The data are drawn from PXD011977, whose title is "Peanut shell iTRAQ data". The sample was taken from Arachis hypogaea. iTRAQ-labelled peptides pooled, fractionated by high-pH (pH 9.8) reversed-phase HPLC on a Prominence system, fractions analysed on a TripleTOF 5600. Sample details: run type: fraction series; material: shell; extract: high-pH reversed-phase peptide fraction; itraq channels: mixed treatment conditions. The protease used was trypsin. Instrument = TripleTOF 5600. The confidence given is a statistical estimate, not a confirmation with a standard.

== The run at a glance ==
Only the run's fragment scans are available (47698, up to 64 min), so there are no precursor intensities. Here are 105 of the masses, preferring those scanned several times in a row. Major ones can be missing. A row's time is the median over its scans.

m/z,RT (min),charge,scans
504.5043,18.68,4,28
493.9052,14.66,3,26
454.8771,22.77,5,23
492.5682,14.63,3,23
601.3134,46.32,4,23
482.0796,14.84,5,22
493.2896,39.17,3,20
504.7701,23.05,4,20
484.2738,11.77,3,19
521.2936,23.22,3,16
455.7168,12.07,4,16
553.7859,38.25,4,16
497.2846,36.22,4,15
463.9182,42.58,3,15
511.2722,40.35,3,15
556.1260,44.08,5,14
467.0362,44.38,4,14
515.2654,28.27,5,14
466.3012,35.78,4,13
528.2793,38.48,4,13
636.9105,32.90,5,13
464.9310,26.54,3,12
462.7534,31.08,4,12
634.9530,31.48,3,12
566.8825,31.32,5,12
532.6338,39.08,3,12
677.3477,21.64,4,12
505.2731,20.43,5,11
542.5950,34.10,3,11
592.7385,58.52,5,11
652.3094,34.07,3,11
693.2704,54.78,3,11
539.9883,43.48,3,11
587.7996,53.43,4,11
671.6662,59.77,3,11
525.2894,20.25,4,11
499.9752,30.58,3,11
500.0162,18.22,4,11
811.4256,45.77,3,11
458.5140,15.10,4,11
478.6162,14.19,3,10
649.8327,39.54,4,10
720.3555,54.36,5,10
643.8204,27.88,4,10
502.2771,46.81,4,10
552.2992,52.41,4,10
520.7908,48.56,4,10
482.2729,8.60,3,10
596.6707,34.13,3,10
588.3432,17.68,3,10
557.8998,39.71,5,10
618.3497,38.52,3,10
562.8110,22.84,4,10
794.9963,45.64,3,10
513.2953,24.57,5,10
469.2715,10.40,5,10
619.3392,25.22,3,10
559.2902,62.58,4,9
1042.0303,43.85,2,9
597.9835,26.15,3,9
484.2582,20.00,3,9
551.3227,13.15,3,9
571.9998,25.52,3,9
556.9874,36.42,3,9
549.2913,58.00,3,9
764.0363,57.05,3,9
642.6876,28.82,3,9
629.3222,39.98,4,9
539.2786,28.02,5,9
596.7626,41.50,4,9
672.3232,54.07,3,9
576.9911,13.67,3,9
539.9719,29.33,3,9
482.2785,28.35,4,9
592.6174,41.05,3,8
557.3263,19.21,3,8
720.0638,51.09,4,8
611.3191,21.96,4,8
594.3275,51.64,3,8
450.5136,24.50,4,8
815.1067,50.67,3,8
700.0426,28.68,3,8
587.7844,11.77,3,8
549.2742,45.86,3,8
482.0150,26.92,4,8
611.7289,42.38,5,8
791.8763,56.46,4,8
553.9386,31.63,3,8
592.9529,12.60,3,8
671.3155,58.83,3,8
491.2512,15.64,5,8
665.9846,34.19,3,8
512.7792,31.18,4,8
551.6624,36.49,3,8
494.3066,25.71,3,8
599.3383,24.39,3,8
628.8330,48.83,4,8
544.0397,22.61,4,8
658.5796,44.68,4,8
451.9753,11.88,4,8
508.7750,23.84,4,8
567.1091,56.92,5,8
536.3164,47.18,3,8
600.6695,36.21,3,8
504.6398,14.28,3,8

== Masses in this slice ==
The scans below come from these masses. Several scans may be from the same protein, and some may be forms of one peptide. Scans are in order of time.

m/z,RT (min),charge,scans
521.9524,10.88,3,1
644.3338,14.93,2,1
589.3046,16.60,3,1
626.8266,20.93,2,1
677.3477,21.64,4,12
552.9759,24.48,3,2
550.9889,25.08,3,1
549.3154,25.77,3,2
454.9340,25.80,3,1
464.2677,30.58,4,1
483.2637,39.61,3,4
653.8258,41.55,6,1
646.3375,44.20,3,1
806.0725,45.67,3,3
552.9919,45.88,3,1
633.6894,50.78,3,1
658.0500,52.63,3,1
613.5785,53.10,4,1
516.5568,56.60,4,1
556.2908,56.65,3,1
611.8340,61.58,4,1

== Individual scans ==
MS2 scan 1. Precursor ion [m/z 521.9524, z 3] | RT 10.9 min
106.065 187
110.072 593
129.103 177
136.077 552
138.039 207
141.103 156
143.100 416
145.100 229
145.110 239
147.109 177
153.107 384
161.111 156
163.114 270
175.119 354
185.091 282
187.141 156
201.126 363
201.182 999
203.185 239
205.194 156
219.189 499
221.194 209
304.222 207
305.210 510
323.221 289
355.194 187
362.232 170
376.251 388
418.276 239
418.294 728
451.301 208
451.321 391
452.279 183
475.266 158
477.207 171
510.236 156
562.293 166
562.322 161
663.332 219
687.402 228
Peaks accounted for: y1 = 175.119; y4 = 475.266; y5 = 562.293; y6 = 663.332; b1 = 418.294; b4 = 687.402; intact tag = 305.210
Best hit: (+304.21)-LPN(+0.98)GITTSAQTR - 85%; alternatively (+304.21)-LPNGITTSAQTR with an M+1 precursor - 5%
A deamidated peptide is hard to tell from a heavier isotope of the unmodified one.
Source protein: Ferredoxin--nitrite reductase, chloroplastic (Ahy_B10g103087, A0A444X377)

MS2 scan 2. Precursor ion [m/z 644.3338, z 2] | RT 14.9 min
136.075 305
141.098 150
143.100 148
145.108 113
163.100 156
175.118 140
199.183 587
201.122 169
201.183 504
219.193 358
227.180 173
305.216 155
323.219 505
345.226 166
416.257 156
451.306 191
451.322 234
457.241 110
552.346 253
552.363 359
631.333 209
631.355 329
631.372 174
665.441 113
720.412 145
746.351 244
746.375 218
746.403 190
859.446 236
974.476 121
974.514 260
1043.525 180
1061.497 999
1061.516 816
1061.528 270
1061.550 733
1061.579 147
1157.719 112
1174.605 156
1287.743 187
Peaks accounted for: y1 = 175.118; y3 = 345.226; y4 = 416.257; y6 = 631.355; y7 = 746.375; y8 = 859.446; y9 = 974.476; y10 = 1061.516; y11 = 1174.605; b2 = 227.180; y10-H2O = 1043.525; a2 = 199.183
Best hit: ILSDIDSQAGLR - 50%; alternatively LLSDIDSQAGLR - 50%
Mass alone cannot separate the I and L versions.
Source protein: Benzyl alcohol O-benzoyltransferase (Ahy_A09g044343, A0A445BJY0)

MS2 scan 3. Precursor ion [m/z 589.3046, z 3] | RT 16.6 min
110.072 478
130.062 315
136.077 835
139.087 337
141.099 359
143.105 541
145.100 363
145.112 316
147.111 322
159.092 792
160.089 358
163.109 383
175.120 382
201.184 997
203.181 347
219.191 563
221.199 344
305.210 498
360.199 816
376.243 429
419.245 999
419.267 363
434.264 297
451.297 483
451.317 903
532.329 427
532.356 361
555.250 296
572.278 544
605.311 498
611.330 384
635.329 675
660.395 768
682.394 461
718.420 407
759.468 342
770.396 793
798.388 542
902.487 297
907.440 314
Peaks accounted for: y1 = 451.317; y2 = 611.330; y3 = 682.394; b4 = 635.329; b5 = 798.388; a5 = 770.396; Y immonium = 136.077; W immonium = 159.092; intact tag = 305.210
Best hit: (+304.21)-SEGGYVWAC(+57.02)K(+304.21) with an M+1 precursor - 99%
Source protein: Isocitrate dehydrogenase [NADP] (Ahy_A07g032256, A0A444YCA5)

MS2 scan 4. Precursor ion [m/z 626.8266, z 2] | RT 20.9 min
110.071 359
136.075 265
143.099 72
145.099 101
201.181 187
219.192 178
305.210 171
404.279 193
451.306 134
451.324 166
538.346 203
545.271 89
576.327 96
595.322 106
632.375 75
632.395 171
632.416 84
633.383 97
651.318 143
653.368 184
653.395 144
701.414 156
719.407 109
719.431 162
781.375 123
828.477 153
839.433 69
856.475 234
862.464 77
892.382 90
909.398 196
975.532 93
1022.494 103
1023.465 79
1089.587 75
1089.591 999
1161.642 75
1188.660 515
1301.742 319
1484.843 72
Peaks accounted for: no assignments
Best hit: unidentified
Several fragments fit a peptide of similar m/z: (+304.21)-VLDSHIEEQFGSGR (3+), giving b3 = 632.395; y6 = 651.318; b4 = 719.431; b5 = 856.475; y8 = 909.398; y9 = 1022.494

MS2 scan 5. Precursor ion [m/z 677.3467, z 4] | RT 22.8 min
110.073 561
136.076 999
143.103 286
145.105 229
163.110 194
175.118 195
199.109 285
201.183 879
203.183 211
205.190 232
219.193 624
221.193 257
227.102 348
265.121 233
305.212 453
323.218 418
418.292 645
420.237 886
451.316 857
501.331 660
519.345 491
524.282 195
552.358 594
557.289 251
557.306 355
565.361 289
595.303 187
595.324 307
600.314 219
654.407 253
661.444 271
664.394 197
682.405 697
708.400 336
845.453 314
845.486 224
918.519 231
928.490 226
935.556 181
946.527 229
Peaks accounted for: no assignments
Best hit: unassigned

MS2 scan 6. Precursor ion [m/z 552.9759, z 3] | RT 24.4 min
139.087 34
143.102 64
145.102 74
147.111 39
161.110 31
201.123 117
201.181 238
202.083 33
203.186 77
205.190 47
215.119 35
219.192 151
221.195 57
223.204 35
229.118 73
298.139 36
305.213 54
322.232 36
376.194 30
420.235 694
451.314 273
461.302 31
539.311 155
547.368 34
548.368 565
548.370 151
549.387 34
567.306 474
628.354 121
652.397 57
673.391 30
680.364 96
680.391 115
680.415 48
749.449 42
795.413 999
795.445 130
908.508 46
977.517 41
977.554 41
Peaks accounted for: y1 = 451.314; y2 = 548.370; y4 = 749.449; y6 = 977.554; b1 = 420.235; b2 = 567.306; b3 = 680.391; b4 = 795.413; b5 = 908.508; b6-H2O = 977.517; a2 = 539.311; a3 = 652.397; internal IS = 201.123; internal SN = 202.083; internal LD = 229.118; intact tag = 305.213
Best hit: (+304.21)-DFLDISNPK(+304.21) - 99%
Source protein: Ubiquitin fusion degradation protein (Ahy_B03g062462, A0A444ZU76)

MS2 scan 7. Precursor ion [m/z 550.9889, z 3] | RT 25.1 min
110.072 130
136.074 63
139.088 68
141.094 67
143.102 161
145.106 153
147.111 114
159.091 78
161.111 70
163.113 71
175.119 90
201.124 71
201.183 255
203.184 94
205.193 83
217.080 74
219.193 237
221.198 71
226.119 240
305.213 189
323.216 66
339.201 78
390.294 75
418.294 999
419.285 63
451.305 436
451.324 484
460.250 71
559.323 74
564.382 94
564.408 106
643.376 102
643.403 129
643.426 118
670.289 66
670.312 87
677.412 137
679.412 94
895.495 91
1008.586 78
Peaks accounted for: y1 = 451.324; y2 = 564.408; y3 = 679.412; y5 = 895.495; y6 = 1008.586; b1 = 418.294; b3 = 643.403; a1 = 390.294; internal PQL = 339.201; intact tag = 305.213
Best hit: (+304.21)-IPQLSEDIK(+304.21) - 99%
Source protein: Mechanosensitive ion channel MscS domain-containing protein (Ahy_B02g057359, A0A445AC52)

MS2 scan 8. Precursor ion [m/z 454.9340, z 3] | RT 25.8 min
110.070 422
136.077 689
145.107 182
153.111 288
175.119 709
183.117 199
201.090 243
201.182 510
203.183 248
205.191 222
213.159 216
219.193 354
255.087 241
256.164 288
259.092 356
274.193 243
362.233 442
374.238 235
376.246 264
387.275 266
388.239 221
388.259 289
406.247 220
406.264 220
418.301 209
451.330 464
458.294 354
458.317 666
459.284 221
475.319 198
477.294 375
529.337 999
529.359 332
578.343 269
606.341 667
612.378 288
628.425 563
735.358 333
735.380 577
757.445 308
Peaks accounted for: y1 = 175.119; y2 = 274.193; y3 = 387.275; y4 = 458.317; y5 = 529.337; y6 = 628.425; y7 = 757.445; b1 = 406.264; b2 = 477.294; b3 = 606.341; b4 = 735.380; b2-H2O = 459.284; a3 = 578.343; internal AE = 201.090; internal LV = 213.159; internal AAL = 256.164; internal EE = 259.092
Best hit: (+304.21)-TAEEVAALVR - 99%
Source protein: MPN domain-containing protein (Ahy_A07g037399, A0A445CIN5)

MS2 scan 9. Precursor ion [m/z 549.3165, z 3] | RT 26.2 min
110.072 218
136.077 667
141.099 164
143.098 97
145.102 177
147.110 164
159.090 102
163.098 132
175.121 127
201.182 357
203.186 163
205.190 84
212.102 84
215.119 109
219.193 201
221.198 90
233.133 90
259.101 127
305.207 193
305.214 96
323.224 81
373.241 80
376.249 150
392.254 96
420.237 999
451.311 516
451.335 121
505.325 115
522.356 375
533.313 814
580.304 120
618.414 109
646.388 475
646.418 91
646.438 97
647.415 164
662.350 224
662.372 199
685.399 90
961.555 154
Peaks accounted for: y1 = 451.311; y2 = 522.356; y3 = 685.399; b1 = 420.237; b2 = 533.313; b3 = 646.418; b6 = 961.555; a1 = 392.254; a2 = 505.325; a3 = 618.414; Y immonium = 136.077; intact tag = 305.207
Best hit: (+304.21)-DLILSDYAK(+304.21) - 99%
Source protein: MPN domain-containing protein (Ahy_A07g037399, A0A445CIN5)

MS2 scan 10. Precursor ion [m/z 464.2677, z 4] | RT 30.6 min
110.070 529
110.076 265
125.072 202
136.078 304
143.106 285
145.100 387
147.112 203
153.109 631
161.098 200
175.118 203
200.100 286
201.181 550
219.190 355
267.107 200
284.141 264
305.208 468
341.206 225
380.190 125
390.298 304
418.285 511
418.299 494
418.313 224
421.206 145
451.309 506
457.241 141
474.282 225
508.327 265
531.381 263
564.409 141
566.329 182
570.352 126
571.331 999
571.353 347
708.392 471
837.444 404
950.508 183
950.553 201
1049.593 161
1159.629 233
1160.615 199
Peaks accounted for: y1 = 175.118; y3 = 474.282; y4 = 571.331; y5 = 708.392; y6 = 837.444; y7 = 950.508; y8 = 1049.593; b1 = 418.299; y3-NH3 = 457.241; y9-H2O = 1159.629; y9-NH3 = 1160.615; a1 = 390.298; internal LEH = 380.190; H immonium = 110.070; intact tag = 305.208
Best hit: (+304.21)-ITSAQVLEHPWIR - 99%
Source protein: non-specific serine/threonine protein kinase (Ahy_B07g088672, A0A444YF72)

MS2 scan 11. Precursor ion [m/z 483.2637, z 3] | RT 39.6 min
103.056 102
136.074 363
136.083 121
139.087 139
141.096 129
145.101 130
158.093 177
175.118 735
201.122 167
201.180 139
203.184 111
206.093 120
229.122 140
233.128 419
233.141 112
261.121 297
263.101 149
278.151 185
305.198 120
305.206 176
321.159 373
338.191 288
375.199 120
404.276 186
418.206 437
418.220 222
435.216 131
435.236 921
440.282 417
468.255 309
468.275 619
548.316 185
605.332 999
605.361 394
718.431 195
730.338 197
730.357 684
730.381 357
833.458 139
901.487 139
Peaks accounted for: y1 = 175.118; y2 = 338.191; y3 = 435.236; y4 = 548.316; y5 = 605.332; y6 = 718.431; y7 = 833.458; b1 = 468.275; b3 = 730.381; y1-NH3 = 158.093; y2-NH3 = 321.159; y3-NH3 = 418.206; a1 = 440.282; internal DL-CO = 201.122; internal DL = 229.122; internal PY-CO = 233.128; internal PY = 261.121; internal FD = 263.101; Y immonium = 136.074
Best hit: (+304.21)-YFDLGLPYR - 99%
Source protein: Isocitrate dehydrogenase [NADP] (Ahy_A07g032256, A0A444YCA5)

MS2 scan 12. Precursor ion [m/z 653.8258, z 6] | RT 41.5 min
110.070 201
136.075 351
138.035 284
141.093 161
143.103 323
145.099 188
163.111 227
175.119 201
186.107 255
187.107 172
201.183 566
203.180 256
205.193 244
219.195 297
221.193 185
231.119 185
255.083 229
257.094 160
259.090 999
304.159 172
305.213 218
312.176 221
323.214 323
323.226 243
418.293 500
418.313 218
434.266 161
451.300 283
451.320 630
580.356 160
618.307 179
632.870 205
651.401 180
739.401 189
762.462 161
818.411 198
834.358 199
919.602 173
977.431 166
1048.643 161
Peaks accounted for: no assignments
Best hit: unknown

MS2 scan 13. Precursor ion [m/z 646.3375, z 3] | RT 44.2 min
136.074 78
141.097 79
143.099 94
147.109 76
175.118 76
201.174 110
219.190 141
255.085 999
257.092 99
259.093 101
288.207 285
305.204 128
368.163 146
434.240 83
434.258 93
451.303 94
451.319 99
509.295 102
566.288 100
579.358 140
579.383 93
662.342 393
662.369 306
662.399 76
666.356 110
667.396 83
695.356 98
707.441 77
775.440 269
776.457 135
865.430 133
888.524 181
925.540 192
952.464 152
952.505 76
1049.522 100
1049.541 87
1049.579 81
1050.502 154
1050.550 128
Peaks accounted for: y1 = 175.118; y2 = 288.207; y4 = 566.288; y7 = 865.430; y8 = 952.464; y9 = 1049.522; b1 = 434.258; b3 = 662.369; b4 = 775.440; b5 = 888.524; Y immonium = 136.074
Best hit: (+304.21)-EIDLIPSEAVYDLR - 99%
Source protein: Exocyst subunit Exo70 family protein (Ahy_B09g095885, A0A444XHG0)

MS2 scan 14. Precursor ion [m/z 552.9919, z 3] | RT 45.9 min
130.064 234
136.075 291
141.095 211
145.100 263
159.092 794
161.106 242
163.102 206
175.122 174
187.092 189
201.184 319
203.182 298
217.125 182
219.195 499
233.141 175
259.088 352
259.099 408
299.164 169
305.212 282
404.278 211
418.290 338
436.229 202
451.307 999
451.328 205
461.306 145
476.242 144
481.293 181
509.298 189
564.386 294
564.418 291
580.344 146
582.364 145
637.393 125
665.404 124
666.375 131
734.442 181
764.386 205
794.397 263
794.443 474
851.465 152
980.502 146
Peaks accounted for: y1 = 451.328; y2 = 564.418; b1 = 404.278; b2 = 461.306; b4 = 665.404; b5 = 794.443; b6 = 980.502; W immonium = 159.092; intact tag = 305.212
Best hit: (+304.21)-VGGFEWLIK(+304.21) - 99%
Source protein: Uncharacterized protein (Ahy_A01g001140, A0A445EMG3)

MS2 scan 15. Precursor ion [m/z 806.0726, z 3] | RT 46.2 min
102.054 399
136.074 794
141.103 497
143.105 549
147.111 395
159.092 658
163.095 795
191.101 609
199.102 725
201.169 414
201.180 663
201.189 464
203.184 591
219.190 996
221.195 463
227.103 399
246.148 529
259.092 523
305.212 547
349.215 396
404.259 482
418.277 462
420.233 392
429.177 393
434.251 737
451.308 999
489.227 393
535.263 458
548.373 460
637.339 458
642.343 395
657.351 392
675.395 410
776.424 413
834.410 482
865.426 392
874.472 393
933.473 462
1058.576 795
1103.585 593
Peaks accounted for: no assignments
Best hit: not identified

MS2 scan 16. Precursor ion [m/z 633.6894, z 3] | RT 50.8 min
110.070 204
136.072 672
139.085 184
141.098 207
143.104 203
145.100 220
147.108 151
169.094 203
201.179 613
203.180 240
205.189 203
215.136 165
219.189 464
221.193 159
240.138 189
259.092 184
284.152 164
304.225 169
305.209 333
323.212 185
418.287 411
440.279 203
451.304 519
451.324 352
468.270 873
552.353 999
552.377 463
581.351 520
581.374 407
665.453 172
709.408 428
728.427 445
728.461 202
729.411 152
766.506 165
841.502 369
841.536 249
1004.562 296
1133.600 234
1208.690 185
Peaks accounted for: y1 = 451.324; y2 = 552.377; y3 = 665.453; y4 = 766.506; b1 = 468.270; b2 = 581.351; b3 = 728.427; b4 = 841.502; b5 = 1004.562; b6 = 1133.600; a1 = 440.279; Y immonium = 136.072; intact tag = 305.209
Best hit: (+304.21)-YIFLYETITK(+304.21) - 99%
Source protein: Phosphoribosylaminoimidazole-succinocarboxamide synthase, chloroplastic (Ahy_B01g055939, A0A445AXK9)

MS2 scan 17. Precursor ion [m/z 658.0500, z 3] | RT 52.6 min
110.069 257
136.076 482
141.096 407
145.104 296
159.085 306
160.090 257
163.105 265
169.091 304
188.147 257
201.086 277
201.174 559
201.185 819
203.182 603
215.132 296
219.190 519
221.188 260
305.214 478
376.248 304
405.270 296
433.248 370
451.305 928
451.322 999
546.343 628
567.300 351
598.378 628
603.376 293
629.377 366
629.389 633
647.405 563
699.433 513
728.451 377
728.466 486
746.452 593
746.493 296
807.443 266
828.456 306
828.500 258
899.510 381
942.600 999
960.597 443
Peaks accounted for: y1 = 451.322; y2 = 598.378; y3 = 699.433; y4 = 828.456; y5 = 899.510; b2 = 546.343; b3 = 647.405; b4 = 746.452; b6 = 960.597; b3-H2O = 629.389; b4-H2O = 728.466; b6-H2O = 942.600; a1 = 405.270; internal AE = 201.086; intact tag = 305.214
Best hit: (+304.21)-QLTVLTLAETFK(+304.21) - 99%
Source protein: PCI domain-containing protein (Ahy_A04g017795, A0A445DC25)

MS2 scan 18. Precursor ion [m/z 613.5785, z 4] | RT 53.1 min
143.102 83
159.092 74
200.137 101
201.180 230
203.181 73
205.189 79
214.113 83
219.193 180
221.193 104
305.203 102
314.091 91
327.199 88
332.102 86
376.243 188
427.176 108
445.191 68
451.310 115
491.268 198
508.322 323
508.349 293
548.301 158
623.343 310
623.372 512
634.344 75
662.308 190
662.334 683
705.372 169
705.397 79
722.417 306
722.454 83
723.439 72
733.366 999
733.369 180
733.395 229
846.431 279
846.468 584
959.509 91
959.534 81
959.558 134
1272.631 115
Peaks accounted for: y1 = 451.310; y2 = 508.349; y3 = 623.372; y4 = 722.417; b1 = 376.243; b2 = 491.268; b3 = 548.301; b4 = 662.334; b5 = 733.369; b6 = 846.468; b7 = 959.558; y4-NH3 = 705.397; b10-H2O = 1272.631; a4 = 634.344; a5 = 705.372; internal VN = 214.113; internal EDS-H2O = 314.091; internal IVN = 327.199; internal EDS = 332.102; internal IEDS = 445.191
Best hit: (+304.21)-ADGNALIEDSIVNIVDGK(+304.21) - 99%
Source protein: ADP-ribosylation factor GTPase-activating protein (Ahy_Scaffold6g107844, A0A444WNZ6)

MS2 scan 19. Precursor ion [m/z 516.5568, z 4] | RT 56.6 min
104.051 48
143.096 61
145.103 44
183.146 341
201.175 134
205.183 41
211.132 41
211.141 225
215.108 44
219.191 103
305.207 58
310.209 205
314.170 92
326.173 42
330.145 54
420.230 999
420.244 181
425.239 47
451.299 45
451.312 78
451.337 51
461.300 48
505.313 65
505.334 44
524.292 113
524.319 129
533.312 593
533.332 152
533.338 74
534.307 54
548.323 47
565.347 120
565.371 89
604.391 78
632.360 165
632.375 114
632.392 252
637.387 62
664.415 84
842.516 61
Peaks accounted for: y1 = 451.312; y2 = 565.371; y3 = 664.415; b1 = 420.244; b2 = 533.332; b3 = 632.392; b5 = 842.516; y2-NH3 = 548.323; a2 = 505.334; a3 = 604.391; internal LVP = 310.209; internal VVD = 314.170; internal PIVVDI = 637.387; M immonium = 104.051
Best hit: (+304.21)-DLVPIVVDIMVNK(+304.21) - 99%
Source protein: Ferredoxin--nitrite reductase, chloroplastic (Ahy_B10g103087, A0A444X377)

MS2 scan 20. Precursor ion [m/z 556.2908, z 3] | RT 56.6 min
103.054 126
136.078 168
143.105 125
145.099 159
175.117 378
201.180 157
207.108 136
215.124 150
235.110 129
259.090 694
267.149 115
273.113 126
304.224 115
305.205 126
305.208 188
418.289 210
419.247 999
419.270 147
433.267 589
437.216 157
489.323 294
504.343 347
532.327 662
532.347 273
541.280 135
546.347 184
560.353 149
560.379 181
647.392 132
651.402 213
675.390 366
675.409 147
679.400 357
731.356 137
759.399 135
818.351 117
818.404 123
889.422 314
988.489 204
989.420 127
Peaks accounted for: y1 = 175.117; y3 = 437.216; y5 = 731.356; y6 = 818.404; y7 = 889.422; y8 = 988.489; b1 = 419.247; b2 = 532.347; b3 = 679.400; y2-NH3 = 273.113; a2 = 504.343; a3 = 651.402; intact tag = 305.208
Best hit: (+304.21)-NLFVASFFFDR - 99%
Source protein: Apyrase (Ahy_B06g084342, A0A444YRM8)

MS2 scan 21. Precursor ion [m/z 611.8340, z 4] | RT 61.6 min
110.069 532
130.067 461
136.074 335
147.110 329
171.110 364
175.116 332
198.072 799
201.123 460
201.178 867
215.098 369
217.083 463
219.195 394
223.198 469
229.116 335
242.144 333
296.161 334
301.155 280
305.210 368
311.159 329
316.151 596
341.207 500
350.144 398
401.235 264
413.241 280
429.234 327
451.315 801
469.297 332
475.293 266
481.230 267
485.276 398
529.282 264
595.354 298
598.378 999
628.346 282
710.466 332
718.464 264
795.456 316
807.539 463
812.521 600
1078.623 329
Peaks accounted for: y1 = 451.315; y2 = 598.378; y4 = 812.521; y5++ = 475.293; y6 = 1078.623; y11++ = 795.456; b2 = 217.083; b3 = 316.151; b4 = 429.234; a4 = 401.235; internal EGIL = 413.241; H immonium = 110.069; intact tag = 305.210
Best hit: TDVIQALGGVEGILEHTLFK(+304.21) - 99%
Source protein: MPN domain-containing protein (Ahy_A07g037399, A0A445CIN5)

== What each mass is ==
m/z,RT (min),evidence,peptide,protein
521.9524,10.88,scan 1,(+304.21)-LPN(+0.98)GITTSAQTR,"Ferredoxin--nitrite reductase, chloroplastic (A0A444X377)"
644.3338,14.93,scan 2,ILSDIDSQAGLR (I or L uncertain),Benzyl alcohol O-benzoyltransferase (A0A445BJY0)
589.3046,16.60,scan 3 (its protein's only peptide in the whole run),(+304.21)-SEGGYVWAC(+57.02)K(+304.21) with an M+1 precursor,Isocitrate dehydrogenase [NADP] (A0A444YCA5) (rests on one peptide)
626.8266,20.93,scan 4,unassigned,-
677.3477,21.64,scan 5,unassigned,-
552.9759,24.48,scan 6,(+304.21)-DFLDISNPK(+304.21),Ubiquitin fusion degradation protein (A0A444ZU76)
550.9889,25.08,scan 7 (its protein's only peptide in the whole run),(+304.21)-IPQLSEDIK(+304.21),Mechanosensitive ion channel MscS domain-containing protein (A0A445AC52) (rests on one peptide)
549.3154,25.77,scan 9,(+304.21)-DLILSDYAK(+304.21),MPN domain-containing protein (A0A445CIN5)
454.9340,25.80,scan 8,(+304.21)-TAEEVAALVR,MPN domain-containing protein (A0A445CIN5)
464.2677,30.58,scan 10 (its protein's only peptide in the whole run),(+304.21)-ITSAQVLEHPWIR,non-specific serine/threonine protein kinase (A0A444YF72) (rests on one peptide)
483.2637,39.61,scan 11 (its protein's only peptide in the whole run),(+304.21)-YFDLGLPYR,Isocitrate dehydrogenase [NADP] (A0A444YCA5) (rests on one peptide)
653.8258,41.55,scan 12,unassigned,-
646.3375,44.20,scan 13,(+304.21)-EIDLIPSEAVYDLR,Exocyst subunit Exo70 family protein (A0A444XHG0)
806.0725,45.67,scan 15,unassigned,-
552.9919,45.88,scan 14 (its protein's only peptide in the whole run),(+304.21)-VGGFEWLIK(+304.21),Uncharacterized protein (A0A445EMG3) (rests on one peptide)
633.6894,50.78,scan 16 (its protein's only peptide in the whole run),(+304.21)-YIFLYETITK(+304.21),"Phosphoribosylaminoimidazole-succinocarboxamide synthase, chloroplastic (A0A445AXK9) (rests on one peptide)"
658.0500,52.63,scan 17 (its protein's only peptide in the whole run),(+304.21)-QLTVLTLAETFK(+304.21),PCI domain-containing protein (A0A445DC25) (rests on one peptide)
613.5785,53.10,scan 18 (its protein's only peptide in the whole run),(+304.21)-ADGNALIEDSIVNIVDGK(+304.21),ADP-ribosylation factor GTPase-activating protein (A0A444WNZ6) (rests on one peptide)
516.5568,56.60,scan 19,(+304.21)-DLVPIVVDIMVNK(+304.21),"Ferredoxin--nitrite reductase, chloroplastic (A0A444X377)"
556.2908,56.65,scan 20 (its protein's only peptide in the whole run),(+304.21)-NLFVASFFFDR,Apyrase (A0A444YRM8) (rests on one peptide)
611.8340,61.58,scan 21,TDVIQALGGVEGILEHTLFK(+304.21),MPN domain-containing protein (A0A445CIN5)

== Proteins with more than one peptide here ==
- Scans 1 and 19: 2 peptides of Ferredoxin--nitrite reductase, chloroplastic (Ahy_B10g103087, A0A444X377). These scans cover residues 143-154 and 569-581 of its 594 residues.
- Scans 3 and 11: 2 peptides of Isocitrate dehydrogenase [NADP] (Ahy_A07g032256, A0A444YCA5). These scans cover residues 43-51 and 262-271 of its 411 residues.
- Scans 8, 9 and 21: 3 peptides of MPN domain-containing protein (Ahy_A07g037399, A0A445CIN5). These scans cover residues 1490-1509, 1851-1860 and 1995-2003 of its 2346 residues.